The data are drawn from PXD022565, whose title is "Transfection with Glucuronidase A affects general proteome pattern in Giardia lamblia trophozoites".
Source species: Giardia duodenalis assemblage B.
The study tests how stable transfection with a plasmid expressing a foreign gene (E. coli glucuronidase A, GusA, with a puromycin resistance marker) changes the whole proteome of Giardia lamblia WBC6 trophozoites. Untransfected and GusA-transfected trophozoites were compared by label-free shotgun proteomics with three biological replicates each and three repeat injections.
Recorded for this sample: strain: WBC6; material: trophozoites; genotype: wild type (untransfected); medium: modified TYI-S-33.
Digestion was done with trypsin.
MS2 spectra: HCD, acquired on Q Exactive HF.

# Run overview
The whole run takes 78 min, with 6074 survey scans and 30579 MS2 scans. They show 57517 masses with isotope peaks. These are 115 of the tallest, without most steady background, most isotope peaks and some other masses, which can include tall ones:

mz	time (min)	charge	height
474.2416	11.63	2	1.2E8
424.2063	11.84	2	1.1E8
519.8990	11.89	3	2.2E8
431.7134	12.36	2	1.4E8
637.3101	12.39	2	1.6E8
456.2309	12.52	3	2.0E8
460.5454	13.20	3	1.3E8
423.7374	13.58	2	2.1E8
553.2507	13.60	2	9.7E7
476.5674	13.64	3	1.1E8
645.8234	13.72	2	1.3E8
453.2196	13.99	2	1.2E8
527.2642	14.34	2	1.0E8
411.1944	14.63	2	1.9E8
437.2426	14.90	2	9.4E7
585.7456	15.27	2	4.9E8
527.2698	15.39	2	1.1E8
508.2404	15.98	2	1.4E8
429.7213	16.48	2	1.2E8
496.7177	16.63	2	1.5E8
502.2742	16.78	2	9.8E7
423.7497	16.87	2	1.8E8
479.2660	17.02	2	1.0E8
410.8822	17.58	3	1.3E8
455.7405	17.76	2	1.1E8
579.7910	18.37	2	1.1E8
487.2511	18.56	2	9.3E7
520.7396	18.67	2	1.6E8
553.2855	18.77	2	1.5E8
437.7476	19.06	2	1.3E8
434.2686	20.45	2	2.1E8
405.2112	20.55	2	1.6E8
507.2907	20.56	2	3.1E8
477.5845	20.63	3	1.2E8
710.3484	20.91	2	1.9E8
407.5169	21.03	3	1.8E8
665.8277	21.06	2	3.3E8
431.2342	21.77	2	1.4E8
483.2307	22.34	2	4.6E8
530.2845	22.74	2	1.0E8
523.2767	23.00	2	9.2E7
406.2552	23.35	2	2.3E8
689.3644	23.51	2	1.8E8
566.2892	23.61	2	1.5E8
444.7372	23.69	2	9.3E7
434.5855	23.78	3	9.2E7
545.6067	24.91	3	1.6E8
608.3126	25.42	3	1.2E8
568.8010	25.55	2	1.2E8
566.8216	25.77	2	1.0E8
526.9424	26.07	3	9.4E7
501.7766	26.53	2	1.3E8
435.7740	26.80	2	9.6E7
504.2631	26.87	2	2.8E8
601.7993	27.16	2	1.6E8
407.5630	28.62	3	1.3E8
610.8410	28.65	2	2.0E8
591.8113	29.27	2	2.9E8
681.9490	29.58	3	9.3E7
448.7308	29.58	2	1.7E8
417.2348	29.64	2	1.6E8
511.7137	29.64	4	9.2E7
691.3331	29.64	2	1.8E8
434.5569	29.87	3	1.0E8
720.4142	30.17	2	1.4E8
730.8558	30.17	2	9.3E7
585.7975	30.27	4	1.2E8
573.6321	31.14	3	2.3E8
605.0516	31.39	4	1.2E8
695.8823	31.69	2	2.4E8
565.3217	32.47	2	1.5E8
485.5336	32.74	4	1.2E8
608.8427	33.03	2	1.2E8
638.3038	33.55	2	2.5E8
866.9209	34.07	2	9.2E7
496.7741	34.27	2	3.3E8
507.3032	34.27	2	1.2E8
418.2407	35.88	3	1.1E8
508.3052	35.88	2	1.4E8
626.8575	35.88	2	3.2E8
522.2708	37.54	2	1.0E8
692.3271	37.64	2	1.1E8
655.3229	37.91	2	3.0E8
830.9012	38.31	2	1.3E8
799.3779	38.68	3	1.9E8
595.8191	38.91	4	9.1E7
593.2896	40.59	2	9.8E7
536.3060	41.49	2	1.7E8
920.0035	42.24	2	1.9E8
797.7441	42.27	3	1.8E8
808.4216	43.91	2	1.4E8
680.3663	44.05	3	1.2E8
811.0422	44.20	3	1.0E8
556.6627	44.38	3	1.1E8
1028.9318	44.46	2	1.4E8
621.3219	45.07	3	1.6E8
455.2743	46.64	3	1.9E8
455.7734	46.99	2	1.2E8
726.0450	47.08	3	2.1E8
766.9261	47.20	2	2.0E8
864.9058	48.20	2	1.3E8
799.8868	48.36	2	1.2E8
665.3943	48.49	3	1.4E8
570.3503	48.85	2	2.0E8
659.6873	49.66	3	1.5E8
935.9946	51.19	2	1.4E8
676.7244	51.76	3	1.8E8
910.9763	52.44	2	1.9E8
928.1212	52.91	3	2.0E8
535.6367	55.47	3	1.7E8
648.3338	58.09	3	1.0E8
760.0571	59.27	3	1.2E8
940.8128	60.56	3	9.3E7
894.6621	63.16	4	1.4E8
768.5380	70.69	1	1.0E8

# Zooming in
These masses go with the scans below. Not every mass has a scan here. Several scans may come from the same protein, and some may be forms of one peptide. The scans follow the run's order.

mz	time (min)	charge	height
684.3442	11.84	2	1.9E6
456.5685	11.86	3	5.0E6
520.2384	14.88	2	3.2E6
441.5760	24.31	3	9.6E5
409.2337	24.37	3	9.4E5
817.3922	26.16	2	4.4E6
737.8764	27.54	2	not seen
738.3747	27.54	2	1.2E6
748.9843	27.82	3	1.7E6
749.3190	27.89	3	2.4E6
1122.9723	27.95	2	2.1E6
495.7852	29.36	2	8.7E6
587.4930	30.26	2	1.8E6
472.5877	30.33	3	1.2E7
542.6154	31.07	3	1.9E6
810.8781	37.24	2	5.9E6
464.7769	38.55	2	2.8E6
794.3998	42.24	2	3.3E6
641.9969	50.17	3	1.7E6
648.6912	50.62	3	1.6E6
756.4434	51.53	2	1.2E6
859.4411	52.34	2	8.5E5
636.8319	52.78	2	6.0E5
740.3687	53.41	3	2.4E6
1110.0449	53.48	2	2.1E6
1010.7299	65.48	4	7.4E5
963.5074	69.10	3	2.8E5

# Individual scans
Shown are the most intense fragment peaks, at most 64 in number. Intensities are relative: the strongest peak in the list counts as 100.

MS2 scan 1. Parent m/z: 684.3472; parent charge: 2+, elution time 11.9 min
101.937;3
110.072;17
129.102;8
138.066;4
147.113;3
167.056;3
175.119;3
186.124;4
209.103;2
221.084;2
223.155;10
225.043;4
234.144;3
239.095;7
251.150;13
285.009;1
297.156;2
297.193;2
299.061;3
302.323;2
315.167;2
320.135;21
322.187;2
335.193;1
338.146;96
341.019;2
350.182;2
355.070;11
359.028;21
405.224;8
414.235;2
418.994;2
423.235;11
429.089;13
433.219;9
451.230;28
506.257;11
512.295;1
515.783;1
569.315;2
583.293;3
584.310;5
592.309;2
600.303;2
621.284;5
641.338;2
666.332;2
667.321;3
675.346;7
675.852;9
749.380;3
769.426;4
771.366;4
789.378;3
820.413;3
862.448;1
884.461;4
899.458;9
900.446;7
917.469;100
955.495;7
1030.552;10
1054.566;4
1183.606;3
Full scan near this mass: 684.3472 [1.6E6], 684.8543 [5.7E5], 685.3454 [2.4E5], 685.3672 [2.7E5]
Annotated peaks: immonium H at 110.072; y1-H2O at 129.102; y1 at 147.113; AH internal at 209.103; HI-CO internal at 223.155; y2 at 234.144; HI internal at 251.150; PAK internal at 297.193; AKD internal at 315.167; b3-H2O at 320.135; AHI internal at 322.187; y3 at 335.193; b3 at 338.146; a4 at 423.235; b4-H2O at 433.219; b4 at 451.230; y5 at 506.257; y10++ at 515.783; y11++ at 584.310; y6 at 621.284; parent-H2O++ at 675.346; parent-H2O++ iso1 at 675.852; y7 at 749.380; y8 at 820.413; b8 at 862.448; y9-H2O at 899.458; y9-NH3 at 900.446; y9 at 917.469; y10 at 1030.552
Sequence: EAHIPAKDGNTSK, secure

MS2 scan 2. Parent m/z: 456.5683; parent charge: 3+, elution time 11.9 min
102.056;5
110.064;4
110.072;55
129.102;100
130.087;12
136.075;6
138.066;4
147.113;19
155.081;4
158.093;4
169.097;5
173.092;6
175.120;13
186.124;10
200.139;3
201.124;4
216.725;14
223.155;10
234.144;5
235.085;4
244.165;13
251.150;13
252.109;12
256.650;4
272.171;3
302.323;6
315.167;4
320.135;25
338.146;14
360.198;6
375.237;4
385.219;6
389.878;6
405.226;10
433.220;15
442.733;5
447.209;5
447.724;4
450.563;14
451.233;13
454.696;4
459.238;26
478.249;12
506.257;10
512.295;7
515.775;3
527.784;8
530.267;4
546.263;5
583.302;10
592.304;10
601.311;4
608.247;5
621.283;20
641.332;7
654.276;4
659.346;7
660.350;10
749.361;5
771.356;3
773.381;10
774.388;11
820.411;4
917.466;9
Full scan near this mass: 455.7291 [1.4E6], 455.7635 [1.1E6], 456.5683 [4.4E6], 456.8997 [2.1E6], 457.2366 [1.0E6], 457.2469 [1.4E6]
Same neutral mass as scan 1, at another charge and at about the same time. Recurring here: scan 1's b4, y1, y2, y5, y6, y8, y9 and y10++.
Annotated peaks: a1 at 102.056; immonium H at 110.072; y1-H2O at 129.102; y1-NH3 at 130.087; y1 at 147.113; a2 at 173.092; y2 at 234.144; b3-H2O at 320.135; b3 at 338.146; y11+++ at 389.878; b4-H2O at 433.220; parent-H2O+++ at 450.563; b4 at 451.233; y9++ at 459.238; y5 at 506.257; y10++ at 515.775; b5-H2O at 530.267; b6-H2O at 601.311; y6 at 621.283; y8 at 820.411; y9 at 917.466
Sequence: EAHIPAKDGNTSK, secure
Looks chimeric with: GKEVADKEHSLR, charge 3, m/z 456.91; its peaks: y1 at 175.120; b2 at 186.124; b3 at 315.167; y3 at 375.237; y4 at 512.295; y5 at 641.332

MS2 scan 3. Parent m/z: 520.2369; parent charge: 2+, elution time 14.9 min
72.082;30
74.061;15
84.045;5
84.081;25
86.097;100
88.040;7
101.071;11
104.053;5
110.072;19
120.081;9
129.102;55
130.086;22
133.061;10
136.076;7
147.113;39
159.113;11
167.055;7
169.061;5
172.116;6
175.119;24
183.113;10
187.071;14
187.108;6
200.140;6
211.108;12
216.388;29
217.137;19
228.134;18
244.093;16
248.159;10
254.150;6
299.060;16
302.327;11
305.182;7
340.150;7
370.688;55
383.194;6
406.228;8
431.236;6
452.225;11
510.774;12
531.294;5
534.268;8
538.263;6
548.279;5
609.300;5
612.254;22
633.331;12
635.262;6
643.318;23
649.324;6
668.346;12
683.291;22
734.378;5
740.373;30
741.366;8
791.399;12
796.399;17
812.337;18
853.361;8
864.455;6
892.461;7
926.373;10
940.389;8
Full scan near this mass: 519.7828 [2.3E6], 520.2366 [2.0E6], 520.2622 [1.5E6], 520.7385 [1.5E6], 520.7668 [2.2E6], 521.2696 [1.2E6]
Annotated peaks: immonium E-H2O at 84.045; immonium L/I at 86.097; immonium Y at 136.076; y1 at 175.119; a2 at 200.140; b2-NH3 at 211.108; b2 at 228.134; b3-NH3 at 340.150; y3 at 452.225; y4 at 612.254; y5 at 683.291; y6 at 812.337; y7 at 926.373
Sequence: LNEAC[Carbamidomethyl]YNR, probable
From: protein-tyrosine-phosphatase (QR46_2246, A0A132NUL1)

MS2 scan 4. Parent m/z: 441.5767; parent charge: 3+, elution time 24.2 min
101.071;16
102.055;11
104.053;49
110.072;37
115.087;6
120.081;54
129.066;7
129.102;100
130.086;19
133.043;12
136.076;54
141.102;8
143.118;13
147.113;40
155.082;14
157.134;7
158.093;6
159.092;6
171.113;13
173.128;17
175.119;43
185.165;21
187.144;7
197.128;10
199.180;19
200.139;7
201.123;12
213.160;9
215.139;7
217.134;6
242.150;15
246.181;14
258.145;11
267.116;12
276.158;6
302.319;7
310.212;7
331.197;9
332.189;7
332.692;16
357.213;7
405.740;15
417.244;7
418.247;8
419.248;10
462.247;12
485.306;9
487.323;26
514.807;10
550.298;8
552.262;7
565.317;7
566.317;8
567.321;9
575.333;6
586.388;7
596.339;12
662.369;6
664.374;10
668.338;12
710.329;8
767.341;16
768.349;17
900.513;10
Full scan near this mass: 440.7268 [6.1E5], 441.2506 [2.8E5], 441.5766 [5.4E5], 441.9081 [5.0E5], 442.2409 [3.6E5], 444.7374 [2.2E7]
Annotated peaks: immonium Q at 101.071; immonium E at 102.055; immonium M at 104.053; y1-H2O at 129.102; y1-NH3 at 130.086; immonium Y at 136.076; y1 at 147.113; y2 at 246.181; a2 at 267.116; y3-NH3 at 357.213; y4 at 487.323; y9++ at 514.807; y5 at 586.388; y10++ at 596.339; y8 at 900.513
Sequence: MYKENAVLQVK, secure
From: Protein 21.1 (QR46_2140, A0A132NUW5)

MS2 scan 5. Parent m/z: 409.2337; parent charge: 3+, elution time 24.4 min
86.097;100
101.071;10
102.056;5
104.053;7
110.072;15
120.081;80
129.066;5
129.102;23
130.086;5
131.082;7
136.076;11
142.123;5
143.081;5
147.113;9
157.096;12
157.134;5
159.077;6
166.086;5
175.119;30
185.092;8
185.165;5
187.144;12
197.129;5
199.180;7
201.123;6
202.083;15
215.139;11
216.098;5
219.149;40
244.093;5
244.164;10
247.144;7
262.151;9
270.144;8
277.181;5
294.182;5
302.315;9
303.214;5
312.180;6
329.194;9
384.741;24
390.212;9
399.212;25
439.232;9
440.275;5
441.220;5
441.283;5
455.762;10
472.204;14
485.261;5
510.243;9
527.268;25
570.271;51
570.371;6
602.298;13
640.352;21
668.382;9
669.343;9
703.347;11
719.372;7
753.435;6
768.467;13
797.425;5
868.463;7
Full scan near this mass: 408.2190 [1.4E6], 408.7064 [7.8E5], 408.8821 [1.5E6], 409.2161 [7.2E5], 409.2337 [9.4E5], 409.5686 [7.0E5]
Annotated peaks: immonium L/I at 86.097; immonium E at 102.056; y1 at 175.119; b2 at 216.098; y3 at 329.194; y7++ at 384.741; y8++ at 441.283; y5 at 570.371; y7 at 768.467
Sequence: TNELPTLKPGR, secure
From: protein-tyrosine-phosphatase (QR46_2246, A0A132NUL1)

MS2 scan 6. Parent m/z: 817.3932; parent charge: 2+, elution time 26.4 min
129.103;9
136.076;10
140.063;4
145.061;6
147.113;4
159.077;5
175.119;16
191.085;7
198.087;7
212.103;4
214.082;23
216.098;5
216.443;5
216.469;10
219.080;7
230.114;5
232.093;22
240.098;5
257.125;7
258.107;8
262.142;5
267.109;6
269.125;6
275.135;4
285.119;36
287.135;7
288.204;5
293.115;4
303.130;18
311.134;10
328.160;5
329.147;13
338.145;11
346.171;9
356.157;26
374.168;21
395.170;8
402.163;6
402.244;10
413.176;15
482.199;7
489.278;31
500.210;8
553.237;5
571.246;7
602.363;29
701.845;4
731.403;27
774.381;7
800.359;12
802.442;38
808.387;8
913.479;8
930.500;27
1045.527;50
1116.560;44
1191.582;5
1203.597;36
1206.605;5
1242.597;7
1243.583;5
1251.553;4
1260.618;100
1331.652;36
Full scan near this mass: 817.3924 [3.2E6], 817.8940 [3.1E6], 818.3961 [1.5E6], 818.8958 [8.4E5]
Annotated peaks: b2 at 145.061; SA internal at 159.077; y1 at 175.119; GSA-H2O internal at 198.087; SAA-H2O internal at 212.103; b3-H2O at 214.082; GSA internal at 216.098; SAA internal at 230.114; b3 at 232.093; a4 at 275.135; b4-H2O at 285.119; GSAA internal at 287.135; y2 at 288.204; b4 at 303.130; QAE-H2O internal at 311.134; QAE internal at 329.147; a5 at 346.171; b5-H2O at 356.157; b5 at 374.168; SADQ internal at 402.163; y3 at 402.244; b6-H2O at 413.176; y4 at 489.278; b7-H2O at 500.210; b8-H2O at 571.246; y5 at 602.363; y14++ at 701.845; y6 at 731.403; y7 at 802.442; parent-H2O++ at 808.387; y8-NH3 at 913.479; y8 at 930.500; y9 at 1045.527; y10 at 1116.560; y11 at 1203.597; y12-H2O at 1242.597; y12-NH3 at 1243.583; y12 at 1260.618; y13 at 1331.652
Sequence: SGSAAGSADQAELSNLR, secure

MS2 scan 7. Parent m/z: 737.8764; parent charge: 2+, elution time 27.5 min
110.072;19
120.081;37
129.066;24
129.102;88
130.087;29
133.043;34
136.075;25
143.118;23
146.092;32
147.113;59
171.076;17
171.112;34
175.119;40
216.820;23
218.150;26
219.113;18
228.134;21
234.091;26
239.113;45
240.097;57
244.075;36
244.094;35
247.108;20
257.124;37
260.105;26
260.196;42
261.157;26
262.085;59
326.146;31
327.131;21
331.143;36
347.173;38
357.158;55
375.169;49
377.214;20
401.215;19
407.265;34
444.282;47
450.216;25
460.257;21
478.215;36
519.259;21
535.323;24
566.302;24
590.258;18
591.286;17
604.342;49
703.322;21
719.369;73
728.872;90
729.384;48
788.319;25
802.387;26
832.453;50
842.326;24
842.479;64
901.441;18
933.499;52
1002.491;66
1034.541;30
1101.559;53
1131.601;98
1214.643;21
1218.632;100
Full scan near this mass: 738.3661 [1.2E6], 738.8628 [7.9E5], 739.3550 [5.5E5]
Annotated peaks: y1 at 175.119; b2-H2O at 239.113; b2-NH3 at 240.097; b2 at 257.124; b3-H2O at 326.146; b3-NH3 at 327.131; y3 at 377.214; y10++ at 566.302; y5 at 604.342; y6 at 719.369; parent-H2O++ at 728.872; y7 at 832.453; y8 at 933.499; y9 at 1034.541; y10 at 1131.601; y11 at 1218.632
Sequence: QQSPTTLDNLTTR, secure
Looks chimeric with: C[Carbamidomethyl]TIVC[Carbamidomethyl]PETAPTVK, charge 2, m/z 738.37; its peaks: y1 at 147.113; b2 at 262.085; b3 at 375.169; y4 at 444.282; y9 at 1002.491; y10 at 1101.559; y11 at 1214.643

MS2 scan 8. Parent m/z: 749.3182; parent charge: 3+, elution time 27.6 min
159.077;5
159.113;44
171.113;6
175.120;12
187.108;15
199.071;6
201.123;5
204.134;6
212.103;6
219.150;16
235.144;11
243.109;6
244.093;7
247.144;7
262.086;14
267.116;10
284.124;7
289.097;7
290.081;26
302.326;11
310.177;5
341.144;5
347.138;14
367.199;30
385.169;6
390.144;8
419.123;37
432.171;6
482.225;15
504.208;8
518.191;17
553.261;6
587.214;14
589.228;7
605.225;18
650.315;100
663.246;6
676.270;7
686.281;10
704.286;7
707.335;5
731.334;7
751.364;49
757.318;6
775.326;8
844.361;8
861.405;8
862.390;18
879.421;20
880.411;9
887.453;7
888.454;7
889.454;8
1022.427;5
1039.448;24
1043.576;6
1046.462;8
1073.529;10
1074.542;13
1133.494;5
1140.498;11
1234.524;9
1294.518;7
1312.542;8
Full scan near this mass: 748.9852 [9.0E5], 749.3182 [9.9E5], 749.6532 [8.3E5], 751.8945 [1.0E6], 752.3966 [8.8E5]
Annotated peaks: AS internal at 159.077; a2 at 159.113; VA internal at 171.113; b2 at 187.108; AGD internal at 244.093; TC[Carbamidomethyl] internal at 262.086; PAD internal at 284.124; C[Carbamidomethyl]Q internal at 289.097; C[Carbamidomethyl]E internal at 290.081; y2 at 310.177; PADG internal at 341.144; b3 at 347.138; y3 at 367.199; TPAD internal at 385.169; TC[Carbamidomethyl]Q internal at 390.144; C[Carbamidomethyl]EE internal at 419.123; y4 at 482.225; PADGY internal at 504.208; VC[Carbamidomethyl]EE internal at 518.191; y5 at 553.261; b5-H2O at 587.214; b5 at 605.225; y6 at 650.315; b6-H2O at 686.281; b6 at 704.286; y7 at 751.364; b7-H2O at 757.318; b7 at 775.326; b8-H2O at 844.361; y8-H2O at 861.405; y8-NH3 at 862.390; y8 at 879.421; y9-NH3 at 1022.427; y9 at 1039.448; y10 at 1140.498; y12 at 1312.542
Sequence: SVC[Carbamidomethyl]EEVASAGDTC[Carbamidomethyl]QTPADGYK as its M+1 isotope, secure

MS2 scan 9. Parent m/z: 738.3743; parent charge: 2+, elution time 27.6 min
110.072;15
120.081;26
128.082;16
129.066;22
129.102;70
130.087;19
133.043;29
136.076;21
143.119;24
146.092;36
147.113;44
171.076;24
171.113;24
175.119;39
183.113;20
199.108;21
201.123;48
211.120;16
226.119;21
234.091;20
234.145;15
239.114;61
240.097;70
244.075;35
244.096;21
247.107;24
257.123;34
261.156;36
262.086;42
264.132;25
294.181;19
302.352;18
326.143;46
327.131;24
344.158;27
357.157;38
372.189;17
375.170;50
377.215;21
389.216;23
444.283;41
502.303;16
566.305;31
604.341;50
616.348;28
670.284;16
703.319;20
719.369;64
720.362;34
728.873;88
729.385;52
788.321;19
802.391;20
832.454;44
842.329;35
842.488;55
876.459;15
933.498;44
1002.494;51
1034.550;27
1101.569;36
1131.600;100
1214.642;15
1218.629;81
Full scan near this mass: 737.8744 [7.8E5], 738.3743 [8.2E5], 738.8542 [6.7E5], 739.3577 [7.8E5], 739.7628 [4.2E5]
Annotated peaks: y1 at 175.119; b2-H2O at 239.114; b2-NH3 at 240.097; b2 at 257.123; b3-H2O at 326.143; b3-NH3 at 327.131; b3 at 344.158; y3 at 377.215; y10++ at 566.305; y5 at 604.341; y6 at 719.369; parent-H2O++ at 728.873; y7 at 832.454; y8 at 933.498; y9 at 1034.550; y10 at 1131.600; y11 at 1218.629
Sequence: QQSPTTLDNLTTR as its M+1 isotope, probable

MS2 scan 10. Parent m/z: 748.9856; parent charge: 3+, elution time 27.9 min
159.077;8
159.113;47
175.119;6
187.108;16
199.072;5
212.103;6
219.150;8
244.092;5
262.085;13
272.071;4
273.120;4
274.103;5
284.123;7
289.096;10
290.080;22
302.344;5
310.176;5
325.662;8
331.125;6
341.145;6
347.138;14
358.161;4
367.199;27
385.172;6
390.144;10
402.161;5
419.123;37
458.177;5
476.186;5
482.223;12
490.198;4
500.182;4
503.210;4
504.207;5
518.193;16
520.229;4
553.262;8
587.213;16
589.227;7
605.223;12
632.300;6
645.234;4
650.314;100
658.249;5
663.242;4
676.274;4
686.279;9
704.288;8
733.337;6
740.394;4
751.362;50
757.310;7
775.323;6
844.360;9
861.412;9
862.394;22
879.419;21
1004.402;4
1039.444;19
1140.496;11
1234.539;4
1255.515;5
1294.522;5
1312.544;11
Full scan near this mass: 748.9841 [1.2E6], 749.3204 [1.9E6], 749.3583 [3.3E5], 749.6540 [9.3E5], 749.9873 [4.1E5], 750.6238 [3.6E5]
Annotated peaks: AS internal at 159.077; a2 at 159.113; b2 at 187.108; AGD internal at 244.092; TC[Carbamidomethyl] internal at 262.085; C[Carbamidomethyl]E-H2O internal at 272.071; GDT internal at 274.103; PAD internal at 284.123; C[Carbamidomethyl]Q internal at 289.096; C[Carbamidomethyl]E internal at 290.080; y2 at 310.176; y6++ at 325.662; SAGD internal at 331.125; PADG internal at 341.145; b3 at 347.138; EEV internal at 358.161; y3 at 367.199; TPAD internal at 385.172; TC[Carbamidomethyl]Q internal at 390.144; C[Carbamidomethyl]EE internal at 419.123; b4-H2O at 458.177; b4 at 476.186; y4 at 482.223; PADGY internal at 504.207; VC[Carbamidomethyl]EE internal at 518.193; y9++ at 520.229; y5 at 553.262; b5-H2O at 587.213; b5 at 605.223; y6-H2O at 632.300; y6 at 650.314; b6-H2O at 686.279; b6 at 704.288; y7 at 751.362; b7-H2O at 757.310; b7 at 775.323; b8-H2O at 844.360; y8-H2O at 861.412; y8-NH3 at 862.394; y8 at 879.419; y9 at 1039.444; y10 at 1140.496; y11 at 1255.515; y12-H2O at 1294.522; y12 at 1312.544
Sequence: SVC[Carbamidomethyl]EEVASAGDTC[Carbamidomethyl]QTPADGYK, secure

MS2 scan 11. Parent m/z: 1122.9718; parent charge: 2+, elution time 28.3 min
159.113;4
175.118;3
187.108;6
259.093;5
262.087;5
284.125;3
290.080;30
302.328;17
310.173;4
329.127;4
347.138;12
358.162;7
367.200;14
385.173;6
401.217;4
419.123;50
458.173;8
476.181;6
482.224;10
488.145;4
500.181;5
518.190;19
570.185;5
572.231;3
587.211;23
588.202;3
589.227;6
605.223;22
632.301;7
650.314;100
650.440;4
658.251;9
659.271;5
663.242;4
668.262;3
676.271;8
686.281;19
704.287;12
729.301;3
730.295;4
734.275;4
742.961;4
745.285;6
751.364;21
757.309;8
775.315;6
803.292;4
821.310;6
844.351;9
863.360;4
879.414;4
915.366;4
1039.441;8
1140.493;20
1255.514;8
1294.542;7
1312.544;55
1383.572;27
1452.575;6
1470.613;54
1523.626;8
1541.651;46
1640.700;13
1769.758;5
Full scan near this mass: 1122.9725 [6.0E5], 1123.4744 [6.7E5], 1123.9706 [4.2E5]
Same neutral mass as scan 10, at another charge and at about the same time. The peaks in common include scan 10's y4, y6, y7, y8, y9, y10, y11 and y12.
Annotated peaks: a2 at 159.113; b2 at 187.108; EE internal at 259.093; TC[Carbamidomethyl] internal at 262.087; PAD internal at 284.125; C[Carbamidomethyl]E internal at 290.080; y2 at 310.173; b3-H2O at 329.127; b3 at 347.138; EEV internal at 358.162; y3 at 367.200; TPAD internal at 385.173; C[Carbamidomethyl]EE internal at 419.123; b4-H2O at 458.173; b4 at 476.181; y4 at 482.224; VC[Carbamidomethyl]EE internal at 518.190; b5-H2O at 587.211; b5 at 605.223; y6-H2O at 632.301; y6 at 650.314; b6-H2O at 686.281; b6 at 704.287; y7 at 751.364; b7-H2O at 757.309; b7 at 775.315; b8-H2O at 844.351; y8 at 879.414; y9 at 1039.441; y10 at 1140.493; y11 at 1255.514; y12-H2O at 1294.542; y12 at 1312.544; y13 at 1383.572; y14 at 1470.613; y15-H2O at 1523.626; y15 at 1541.651; y16 at 1640.700; y17 at 1769.758
Sequence: SVC[Carbamidomethyl]EEVASAGDTC[Carbamidomethyl]QTPADGYK, secure

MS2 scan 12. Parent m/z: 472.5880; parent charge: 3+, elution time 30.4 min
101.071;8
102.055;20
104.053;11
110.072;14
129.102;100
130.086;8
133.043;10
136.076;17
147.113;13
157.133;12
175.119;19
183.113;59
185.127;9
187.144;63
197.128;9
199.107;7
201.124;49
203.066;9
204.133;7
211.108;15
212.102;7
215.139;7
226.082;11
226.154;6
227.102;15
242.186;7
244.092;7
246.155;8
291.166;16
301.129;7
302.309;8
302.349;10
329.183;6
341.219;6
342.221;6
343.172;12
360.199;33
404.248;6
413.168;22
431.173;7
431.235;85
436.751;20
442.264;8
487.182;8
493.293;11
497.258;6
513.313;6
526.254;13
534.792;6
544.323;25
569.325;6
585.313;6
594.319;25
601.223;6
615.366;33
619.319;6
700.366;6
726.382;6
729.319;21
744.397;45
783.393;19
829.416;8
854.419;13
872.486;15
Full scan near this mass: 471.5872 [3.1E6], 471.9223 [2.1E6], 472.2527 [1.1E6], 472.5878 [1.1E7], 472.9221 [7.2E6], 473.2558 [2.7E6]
Annotated peaks: a1 at 102.055; AL-CO internal at 157.133; y1 at 175.119; AL internal at 185.127; a2 at 201.124; SD internal at 203.066; b2-H2O at 211.108; LK internal at 242.186; y2 at 246.155; KEA internal at 329.183; y3-NH3 at 343.172; y3 at 360.199; b4-H2O at 413.168; b4 at 431.173; y4 at 431.235; y8++ at 436.751; LKEA internal at 442.264; y9++ at 493.293; b5-H2O at 526.254; y5 at 544.323; y11-H2O++ at 585.313; y11++ at 594.319; y6 at 615.366; y7-H2O at 726.382; y7 at 744.397; b7-H2O at 783.393; b8-H2O at 854.419; y8 at 872.486
Sequence: EVSDLKEALANAR, secure

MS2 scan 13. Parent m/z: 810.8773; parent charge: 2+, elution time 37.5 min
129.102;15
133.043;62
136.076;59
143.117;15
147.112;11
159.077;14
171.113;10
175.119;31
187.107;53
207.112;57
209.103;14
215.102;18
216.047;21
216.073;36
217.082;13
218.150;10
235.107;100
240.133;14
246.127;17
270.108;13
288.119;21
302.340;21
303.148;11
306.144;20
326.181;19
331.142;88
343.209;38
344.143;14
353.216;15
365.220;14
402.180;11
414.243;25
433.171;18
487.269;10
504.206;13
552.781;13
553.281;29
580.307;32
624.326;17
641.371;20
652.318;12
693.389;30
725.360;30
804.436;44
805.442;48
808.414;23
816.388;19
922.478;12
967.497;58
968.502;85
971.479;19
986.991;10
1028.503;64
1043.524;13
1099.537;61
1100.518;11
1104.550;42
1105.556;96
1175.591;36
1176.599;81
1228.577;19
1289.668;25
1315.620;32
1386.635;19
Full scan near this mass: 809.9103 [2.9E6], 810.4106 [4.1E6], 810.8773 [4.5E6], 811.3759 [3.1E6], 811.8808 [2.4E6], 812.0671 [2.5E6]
Annotated peaks: y1-H2O at 129.102; immonium Y at 136.076; y1 at 147.112; a2 at 207.112; y2 at 218.150; b2 at 235.107; ASE-H2O internal at 270.108; ASE internal at 288.119; b3 at 306.144; y3 at 365.220; b5-H2O at 504.206; y6 at 580.307; y7 at 693.389; y8 at 808.414; y9 at 971.479; y10 at 1028.503; y11 at 1099.537; y12 at 1228.577; y13 at 1315.620; y14 at 1386.635
Sequence: YAASEAGYDIGSAFAK, secure
Looks chimeric with: GLC[Carbamidomethyl]IAHYYNLAPAR, charge 2, m/z 809.91; its peaks: b2 at 171.113; y1 at 175.119; b3 at 331.142; y3 at 343.209; y4 at 414.243; y6 at 641.371; b6 at 652.318; y7 at 804.436; y8 at 967.497; y9 at 1104.550; y10 at 1175.591

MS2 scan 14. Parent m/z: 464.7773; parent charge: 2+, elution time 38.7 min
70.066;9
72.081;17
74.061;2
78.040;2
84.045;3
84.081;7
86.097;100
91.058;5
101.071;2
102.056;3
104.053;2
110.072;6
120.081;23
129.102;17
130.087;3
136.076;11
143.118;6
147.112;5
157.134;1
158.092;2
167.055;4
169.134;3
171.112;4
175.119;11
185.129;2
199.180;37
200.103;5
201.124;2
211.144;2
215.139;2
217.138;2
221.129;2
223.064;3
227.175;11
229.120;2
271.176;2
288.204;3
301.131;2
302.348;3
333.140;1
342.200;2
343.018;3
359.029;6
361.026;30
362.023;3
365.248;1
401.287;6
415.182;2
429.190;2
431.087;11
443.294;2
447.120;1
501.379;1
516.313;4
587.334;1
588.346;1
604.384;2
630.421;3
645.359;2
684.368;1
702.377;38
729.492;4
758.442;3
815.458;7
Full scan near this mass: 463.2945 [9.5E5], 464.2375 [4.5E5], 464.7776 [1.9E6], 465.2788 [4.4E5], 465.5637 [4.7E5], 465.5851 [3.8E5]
Annotated peaks: immonium E-H2O at 84.045; immonium L/I at 86.097; immonium E at 102.056; LG-CO internal at 143.118; y1-NH3 at 158.092; LG internal at 171.112; y1 at 175.119; a2 at 199.180; DL-CO internal at 201.124; b2 at 227.175; DL internal at 229.120; y2-NH3 at 271.176; y2 at 288.204; DLL internal at 342.200; y3 at 401.287; LGED internal at 415.182; y4 at 516.313; y5 at 645.359; y6-H2O at 684.368; y6 at 702.377; y7 at 815.458
Sequence: LLGEDLLR, secure
From: Protein 21.1 (QR46_2140, A0A132NUW5)

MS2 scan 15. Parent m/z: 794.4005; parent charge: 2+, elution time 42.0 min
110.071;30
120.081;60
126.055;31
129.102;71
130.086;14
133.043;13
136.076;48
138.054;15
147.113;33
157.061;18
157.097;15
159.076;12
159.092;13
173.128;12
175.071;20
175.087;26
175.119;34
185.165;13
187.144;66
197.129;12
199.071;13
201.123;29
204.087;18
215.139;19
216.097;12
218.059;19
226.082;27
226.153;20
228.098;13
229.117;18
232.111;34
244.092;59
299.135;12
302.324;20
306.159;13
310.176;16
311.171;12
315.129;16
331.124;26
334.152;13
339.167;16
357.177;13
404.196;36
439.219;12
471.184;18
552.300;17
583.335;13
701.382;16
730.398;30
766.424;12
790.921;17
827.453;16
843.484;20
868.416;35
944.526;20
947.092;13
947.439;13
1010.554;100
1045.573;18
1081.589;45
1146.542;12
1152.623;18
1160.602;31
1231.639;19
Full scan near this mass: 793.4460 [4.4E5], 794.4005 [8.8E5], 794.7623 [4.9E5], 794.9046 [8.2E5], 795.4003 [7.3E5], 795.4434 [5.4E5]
Annotated peaks: immonium F at 120.081; y1-H2O at 129.102; y1-NH3 at 130.086; immonium Y at 136.076; y1 at 147.113; b2-H2O at 157.061; b2 at 175.071; b3-H2O at 244.092; y2 at 310.176; b4-H2O at 331.124; y3 at 439.219; y4 at 552.300; PFTLIE internal at 701.382; y6 at 766.424; y8 at 1010.554; y9 at 1081.589; y10 at 1152.623
Sequence: SSSSSAAPFTLIEYK, secure

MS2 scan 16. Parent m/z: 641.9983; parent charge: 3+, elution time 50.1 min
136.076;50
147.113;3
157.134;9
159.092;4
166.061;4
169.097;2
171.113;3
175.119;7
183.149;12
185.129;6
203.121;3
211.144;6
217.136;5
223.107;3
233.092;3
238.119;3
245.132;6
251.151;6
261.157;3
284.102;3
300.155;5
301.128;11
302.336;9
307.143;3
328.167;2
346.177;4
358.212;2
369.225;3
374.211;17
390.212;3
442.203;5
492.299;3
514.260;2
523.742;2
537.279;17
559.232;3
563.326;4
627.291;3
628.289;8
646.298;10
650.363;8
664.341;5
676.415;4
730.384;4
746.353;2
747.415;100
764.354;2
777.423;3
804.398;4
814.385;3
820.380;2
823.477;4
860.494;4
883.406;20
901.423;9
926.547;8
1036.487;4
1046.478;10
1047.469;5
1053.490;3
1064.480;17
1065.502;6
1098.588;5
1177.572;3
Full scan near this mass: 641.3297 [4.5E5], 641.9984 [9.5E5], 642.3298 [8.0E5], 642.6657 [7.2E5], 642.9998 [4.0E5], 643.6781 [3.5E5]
Annotated peaks: immonium Y at 136.076; PA internal at 169.097; y1 at 175.119; IP-CO internal at 183.149; IP internal at 211.144; b2 at 301.128; PFT-H2O internal at 328.167; PFT internal at 346.177; PLF internal at 358.212; y6++ at 374.211; y3 at 390.212; b8-H2O++ at 442.203; b9-H2O++ at 523.742; y4 at 537.279; b5-H2O at 628.289; b5 at 646.298; y5 at 650.363; y6-NH3 at 730.384; y6 at 747.415; b7 at 814.385; y7 at 860.494; b8-H2O at 883.406; b8 at 901.423; a9 at 1036.487; b9-H2O at 1046.478; b9 at 1064.480; b10 at 1177.572
Sequence: YHPFTPASYIPLFQSR, secure
From: protein-tyrosine-phosphatase (QR46_2246, A0A132NUL1)

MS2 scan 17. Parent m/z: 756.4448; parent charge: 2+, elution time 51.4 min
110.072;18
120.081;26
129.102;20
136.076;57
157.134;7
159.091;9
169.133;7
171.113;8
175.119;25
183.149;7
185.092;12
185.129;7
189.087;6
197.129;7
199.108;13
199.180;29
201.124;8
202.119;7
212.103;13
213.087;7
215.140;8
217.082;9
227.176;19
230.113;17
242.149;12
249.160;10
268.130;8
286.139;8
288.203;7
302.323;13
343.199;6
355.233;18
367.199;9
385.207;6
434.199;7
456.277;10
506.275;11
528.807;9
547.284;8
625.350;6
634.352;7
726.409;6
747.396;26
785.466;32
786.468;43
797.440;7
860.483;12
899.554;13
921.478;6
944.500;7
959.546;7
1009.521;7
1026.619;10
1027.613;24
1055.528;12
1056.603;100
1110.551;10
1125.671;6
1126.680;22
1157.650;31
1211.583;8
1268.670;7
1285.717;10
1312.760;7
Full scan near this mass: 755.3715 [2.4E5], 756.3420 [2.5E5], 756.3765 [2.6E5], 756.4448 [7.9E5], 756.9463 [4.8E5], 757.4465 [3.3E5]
Annotated peaks: y1 at 175.119; a2 at 199.180; b2 at 227.176; LQT internal at 343.199; b3 at 355.233; y4 at 434.199; b4 at 456.277; y10++ at 528.807; y5 at 547.284; y12-H2O++ at 634.352; y7 at 747.396; y8 at 860.483; y9 at 959.546; y10 at 1056.603; y11 at 1157.650; y12-NH3 at 1268.670; y12 at 1285.717
Sequence: ILQTPVLSLISGDR, secure
From: 5'-AMP-activated protein kinase/ gamma-1 subunit (QR46_2314, A0A132NUE4)

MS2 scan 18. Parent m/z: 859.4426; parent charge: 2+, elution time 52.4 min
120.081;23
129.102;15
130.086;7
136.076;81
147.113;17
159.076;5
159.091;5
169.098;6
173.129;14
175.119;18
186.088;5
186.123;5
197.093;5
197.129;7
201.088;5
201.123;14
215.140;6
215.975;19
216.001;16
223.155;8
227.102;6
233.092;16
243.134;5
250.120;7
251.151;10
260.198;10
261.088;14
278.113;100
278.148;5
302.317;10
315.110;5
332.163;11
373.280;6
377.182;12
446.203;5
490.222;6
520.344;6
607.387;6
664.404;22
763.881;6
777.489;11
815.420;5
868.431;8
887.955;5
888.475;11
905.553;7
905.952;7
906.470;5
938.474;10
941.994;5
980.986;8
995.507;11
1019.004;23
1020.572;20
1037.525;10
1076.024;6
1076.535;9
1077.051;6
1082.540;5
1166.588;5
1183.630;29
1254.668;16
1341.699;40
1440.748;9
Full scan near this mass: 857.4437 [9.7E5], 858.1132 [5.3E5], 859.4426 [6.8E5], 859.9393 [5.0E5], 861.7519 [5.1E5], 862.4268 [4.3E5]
Annotated peaks: immonium F at 120.081; y1-H2O at 129.102; y1-NH3 at 130.086; immonium Y at 136.076; y1 at 147.113; SA internal at 159.076; a2 at 250.120; y2 at 260.198; b2-NH3 at 261.088; b2 at 278.113; y3 at 373.280; b3 at 377.182; b4-H2O at 446.203; y4 at 520.344; y5 at 607.387; y6 at 664.404; y7 at 777.489; y8 at 905.553; y9 at 1020.572; y10-NH3 at 1166.588; y10 at 1183.630; y11 at 1254.668; y12 at 1341.699; y13 at 1440.748
Sequence: YNVSAYDQIGSFLLK, secure

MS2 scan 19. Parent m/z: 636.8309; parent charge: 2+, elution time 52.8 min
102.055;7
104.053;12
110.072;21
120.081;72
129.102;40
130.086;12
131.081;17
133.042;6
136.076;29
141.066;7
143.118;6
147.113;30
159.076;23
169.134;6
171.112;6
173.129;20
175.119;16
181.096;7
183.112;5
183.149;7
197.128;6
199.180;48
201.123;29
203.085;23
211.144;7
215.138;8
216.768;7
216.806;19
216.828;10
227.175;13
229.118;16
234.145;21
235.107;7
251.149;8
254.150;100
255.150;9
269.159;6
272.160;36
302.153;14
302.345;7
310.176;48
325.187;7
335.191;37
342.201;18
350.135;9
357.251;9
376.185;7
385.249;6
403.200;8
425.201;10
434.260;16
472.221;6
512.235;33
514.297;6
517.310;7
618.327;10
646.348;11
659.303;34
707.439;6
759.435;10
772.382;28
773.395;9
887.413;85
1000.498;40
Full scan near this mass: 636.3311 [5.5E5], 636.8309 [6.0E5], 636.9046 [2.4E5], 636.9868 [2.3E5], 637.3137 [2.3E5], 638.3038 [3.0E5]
Annotated peaks: immonium F at 120.081; y1-H2O at 129.102; y1-NH3 at 130.086; a2 at 131.081; immonium Y at 136.076; b2-H2O at 141.066; y1 at 147.113; b2 at 159.076; SL-CO internal at 173.129; SL-H2O internal at 183.112; LI-CO internal at 199.180; SL internal at 201.123; LI internal at 227.175; ID internal at 229.118; FS internal at 235.107; b3-H2O at 254.150; b3 at 272.160; y2 at 310.176; LID internal at 342.201; FSD internal at 350.135; DLF internal at 376.185; y3 at 425.201; y4 at 512.235; y5 at 659.303; y6 at 772.382; y7 at 887.413; y8 at 1000.498
Sequence: ASLIDLFSDYK as its M+1 isotope, secure

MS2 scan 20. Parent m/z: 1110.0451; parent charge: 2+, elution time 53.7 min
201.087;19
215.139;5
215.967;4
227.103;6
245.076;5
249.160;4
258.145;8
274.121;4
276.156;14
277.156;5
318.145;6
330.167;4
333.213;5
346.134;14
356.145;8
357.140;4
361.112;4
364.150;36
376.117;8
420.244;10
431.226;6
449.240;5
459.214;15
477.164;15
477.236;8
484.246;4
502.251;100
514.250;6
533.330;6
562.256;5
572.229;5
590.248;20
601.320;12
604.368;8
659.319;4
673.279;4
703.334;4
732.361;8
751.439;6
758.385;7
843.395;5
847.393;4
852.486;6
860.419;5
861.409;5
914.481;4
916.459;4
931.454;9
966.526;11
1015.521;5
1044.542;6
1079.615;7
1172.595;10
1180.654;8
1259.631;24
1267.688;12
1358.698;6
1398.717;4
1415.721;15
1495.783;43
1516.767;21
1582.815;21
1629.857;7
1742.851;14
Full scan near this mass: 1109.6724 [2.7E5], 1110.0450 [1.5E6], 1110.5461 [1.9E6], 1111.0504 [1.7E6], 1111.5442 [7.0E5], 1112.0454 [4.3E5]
Annotated peaks: b2 at 215.139; PE internal at 227.103; DE internal at 245.076; y2-H2O at 258.145; y2 at 276.156; b3 at 330.167; PEE internal at 356.145; DEM internal at 376.117; b4 at 459.214; TDEM internal at 477.164; y4-H2O at 484.246; y4 at 502.251; a5 at 562.256; b5 at 590.248; y5 at 601.320; b6 at 703.334; y6 at 732.361; b8-H2O at 843.395; y7 at 860.419; b8 at 861.409; y8 at 931.454; y9 at 1044.542; y11 at 1172.595; y12 at 1259.631; y13 at 1358.698; y14 at 1415.721; y15 at 1516.767; y16 at 1629.857
Sequence: ITDEMITGVSGALAQMVPEEK, secure

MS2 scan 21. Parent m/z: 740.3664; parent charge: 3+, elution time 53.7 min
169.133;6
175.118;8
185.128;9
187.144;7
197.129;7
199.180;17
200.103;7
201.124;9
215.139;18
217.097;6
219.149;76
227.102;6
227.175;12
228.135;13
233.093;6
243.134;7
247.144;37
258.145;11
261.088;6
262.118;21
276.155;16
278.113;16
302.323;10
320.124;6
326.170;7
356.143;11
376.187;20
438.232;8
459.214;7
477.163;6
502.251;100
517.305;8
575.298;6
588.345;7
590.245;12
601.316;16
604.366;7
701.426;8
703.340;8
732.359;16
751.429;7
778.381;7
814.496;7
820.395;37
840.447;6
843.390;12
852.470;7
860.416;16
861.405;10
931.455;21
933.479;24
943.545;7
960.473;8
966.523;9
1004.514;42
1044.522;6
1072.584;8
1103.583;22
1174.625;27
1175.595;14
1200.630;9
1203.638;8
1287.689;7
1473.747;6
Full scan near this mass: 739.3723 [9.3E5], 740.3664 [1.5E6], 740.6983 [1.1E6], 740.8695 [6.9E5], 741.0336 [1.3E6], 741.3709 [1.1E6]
The same neutral mass as scan 20, at another charge and at about the same time. Recurring here: that scan's b8, y2, y4, y5, y6, y7, y8 and y9.
Annotated peaks: a2 at 187.144; b2-H2O at 197.129; b2 at 215.139; y2-H2O at 258.145; y2 at 276.155; VPE internal at 326.170; PEE internal at 356.143; b4 at 459.214; TDEM internal at 477.163; y4 at 502.251; b5 at 590.245; y5 at 601.316; b6 at 703.340; y6 at 732.359; b8-H2O at 843.390; y7 at 860.416; b8 at 861.405; y8 at 931.455; b9 at 960.473; y9 at 1044.522
Sequence: ITDEMITGVSGALAQMVPEEK, secure

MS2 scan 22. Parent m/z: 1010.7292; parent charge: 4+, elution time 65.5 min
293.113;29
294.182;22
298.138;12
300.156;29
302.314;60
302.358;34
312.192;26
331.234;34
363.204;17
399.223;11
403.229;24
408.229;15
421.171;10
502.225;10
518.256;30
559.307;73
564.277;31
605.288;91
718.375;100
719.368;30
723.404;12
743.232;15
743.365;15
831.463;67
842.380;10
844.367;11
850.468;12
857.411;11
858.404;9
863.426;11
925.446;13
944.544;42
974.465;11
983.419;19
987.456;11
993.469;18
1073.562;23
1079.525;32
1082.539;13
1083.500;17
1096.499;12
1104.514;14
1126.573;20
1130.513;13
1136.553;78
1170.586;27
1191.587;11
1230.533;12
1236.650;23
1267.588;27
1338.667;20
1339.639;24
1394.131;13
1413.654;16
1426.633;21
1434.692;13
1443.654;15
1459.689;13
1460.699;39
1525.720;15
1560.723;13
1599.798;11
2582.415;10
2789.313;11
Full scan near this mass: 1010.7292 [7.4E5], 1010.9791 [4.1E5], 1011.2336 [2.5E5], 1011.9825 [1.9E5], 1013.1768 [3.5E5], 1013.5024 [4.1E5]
Annotated peaks: b3-NH3 at 298.138; y3 at 403.229; y4 at 518.256; y5 at 605.288; y6 at 718.375; b7-H2O at 723.404; y7 at 831.463; y8 at 944.544; y10 at 1236.650
Sequence: EKGEALISDLC[Carbamidomethyl]NC[Carbamidomethyl]INNFHINC[Carbamidomethyl]QTAYEILLSDVER as its M+1 isotope, outside chance; alternatively EKGEALISDLC[Carbamidomethyl]N[Deamidated]C[Carbamidomethyl]INNFHINC[Carbamidomethyl]QTAYEILLSDVER, outside chance; alternatively EKGEALISDLC[Carbamidomethyl]NC[Carbamidomethyl]INN[Deamidated]FHINC[Carbamidomethyl]QTAYEILLSDVER, outside chance; alternatively EKGEALISDLC[Carbamidomethyl]NC[Carbamidomethyl]INNFHIN[Deamidated]C[Carbamidomethyl]QTAYEILLSDVER, outside chance
A deamidated peptide is hard to tell from a heavier isotope of the unmodified one.

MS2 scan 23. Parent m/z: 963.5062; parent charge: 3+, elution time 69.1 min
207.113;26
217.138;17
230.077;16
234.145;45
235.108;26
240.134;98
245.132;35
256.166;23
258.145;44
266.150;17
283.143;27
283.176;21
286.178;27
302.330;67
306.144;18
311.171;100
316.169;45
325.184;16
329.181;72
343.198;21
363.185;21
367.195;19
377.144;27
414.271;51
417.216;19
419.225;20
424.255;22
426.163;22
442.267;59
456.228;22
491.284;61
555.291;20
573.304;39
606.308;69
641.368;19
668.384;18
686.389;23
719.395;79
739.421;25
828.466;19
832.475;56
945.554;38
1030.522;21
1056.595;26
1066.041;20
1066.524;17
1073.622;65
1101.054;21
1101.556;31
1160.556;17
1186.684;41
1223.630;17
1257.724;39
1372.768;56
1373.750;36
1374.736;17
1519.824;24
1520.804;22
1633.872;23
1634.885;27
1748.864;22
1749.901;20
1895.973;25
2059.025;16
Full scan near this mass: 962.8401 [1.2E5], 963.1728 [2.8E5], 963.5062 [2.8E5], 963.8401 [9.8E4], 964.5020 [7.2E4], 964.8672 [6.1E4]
Annotated peaks: AY-CO internal at 207.113; LM-CO internal at 217.138; DN internal at 230.077; y2 at 234.145; AY internal at 235.108; b3-H2O at 240.134; LM internal at 245.132; LAA internal at 256.166; b3 at 258.145; TAL internal at 286.178; AAY internal at 306.144; b4-H2O at 311.171; ALM internal at 316.169; b4 at 329.181; y3 at 363.185; FDN internal at 377.144; a5 at 414.271; TALM internal at 417.216; LAAY internal at 419.225; b5-H2O at 424.255; YFD internal at 426.163; b5 at 442.267; y4 at 491.284; b6-H2O at 555.291; b6 at 573.304; y5 at 606.308; b7-H2O at 668.384; b7 at 686.389; y6 at 719.395; b8-H2O at 739.421; b9 at 828.466; y7 at 832.475; y8 at 945.554; y9-NH3 at 1056.595; y9 at 1073.622; y19++ at 1101.054; y19++ iso1 at 1101.556; y10 at 1186.684; y11 at 1257.724; y12 at 1372.768; y13 at 1519.824; y14 at 1633.872; y14 iso1 at 1634.885; y16 at 1895.973; y17 at 2059.025
Sequence: GVTALMLAAYFDNFDAIQLLLDKESK as its M+2 isotope, probable

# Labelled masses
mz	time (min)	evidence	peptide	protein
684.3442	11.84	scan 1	EAHIPAKDGNTSK	-
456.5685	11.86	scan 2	EAHIPAKDGNTSK	-
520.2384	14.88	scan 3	LNEAC[Carbamidomethyl]YNR	protein-tyrosine-phosphatase (A0A132NUL1)
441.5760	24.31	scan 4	MYKENAVLQVK	Protein 21.1 (A0A132NUW5)
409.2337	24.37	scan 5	TNELPTLKPGR	protein-tyrosine-phosphatase (A0A132NUL1)
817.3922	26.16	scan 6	SGSAAGSADQAELSNLR	-
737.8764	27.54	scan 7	QQSPTTLDNLTTR	-
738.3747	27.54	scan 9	QQSPTTLDNLTTR as its M+1 isotope	-
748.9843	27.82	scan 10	SVC[Carbamidomethyl]EEVASAGDTC[Carbamidomethyl]QTPADGYK	-
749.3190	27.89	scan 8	SVC[Carbamidomethyl]EEVASAGDTC[Carbamidomethyl]QTPADGYK as its M+1 isotope	-
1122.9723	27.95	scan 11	SVC[Carbamidomethyl]EEVASAGDTC[Carbamidomethyl]QTPADGYK	-
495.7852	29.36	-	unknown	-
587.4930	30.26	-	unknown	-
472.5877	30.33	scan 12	EVSDLKEALANAR	-
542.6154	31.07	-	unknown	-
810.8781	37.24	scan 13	YAASEAGYDIGSAFAK	-
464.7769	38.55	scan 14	LLGEDLLR	Protein 21.1 (A0A132NUW5)
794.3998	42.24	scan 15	SSSSSAAPFTLIEYK	-
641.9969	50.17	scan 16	YHPFTPASYIPLFQSR	protein-tyrosine-phosphatase (A0A132NUL1)
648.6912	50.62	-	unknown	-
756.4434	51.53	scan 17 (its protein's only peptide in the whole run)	ILQTPVLSLISGDR	5'-AMP-activated protein kinase/ gamma-1 subunit (A0A132NUE4) (rests on one peptide)
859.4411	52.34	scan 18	YNVSAYDQIGSFLLK	-
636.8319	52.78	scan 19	ASLIDLFSDYK as its M+1 isotope	-
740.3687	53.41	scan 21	ITDEMITGVSGALAQMVPEEK	-
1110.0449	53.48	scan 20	ITDEMITGVSGALAQMVPEEK	-
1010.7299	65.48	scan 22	EKGEALISDLC[Carbamidomethyl]NC[Carbamidomethyl]INNFHINC[Carbamidomethyl]QTAYEILLSDVER as its M+1 isotope (only a guess)	-
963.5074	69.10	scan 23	GVTALMLAAYFDNFDAIQLLLDKESK as its M+2 isotope	-

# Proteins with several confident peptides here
- Scans 3, 5 and 16: 3 peptides of protein-tyrosine-phosphatase (QR46_2246, A0A132NUL1). These scans cover residues 200-215, 223-230 and 589-599 of its 609 residues.
- Scans 4 and 14: 2 peptides of Protein 21.1 (QR46_2140, A0A132NUW5). These scans cover residues 336-354 of its 362 residues.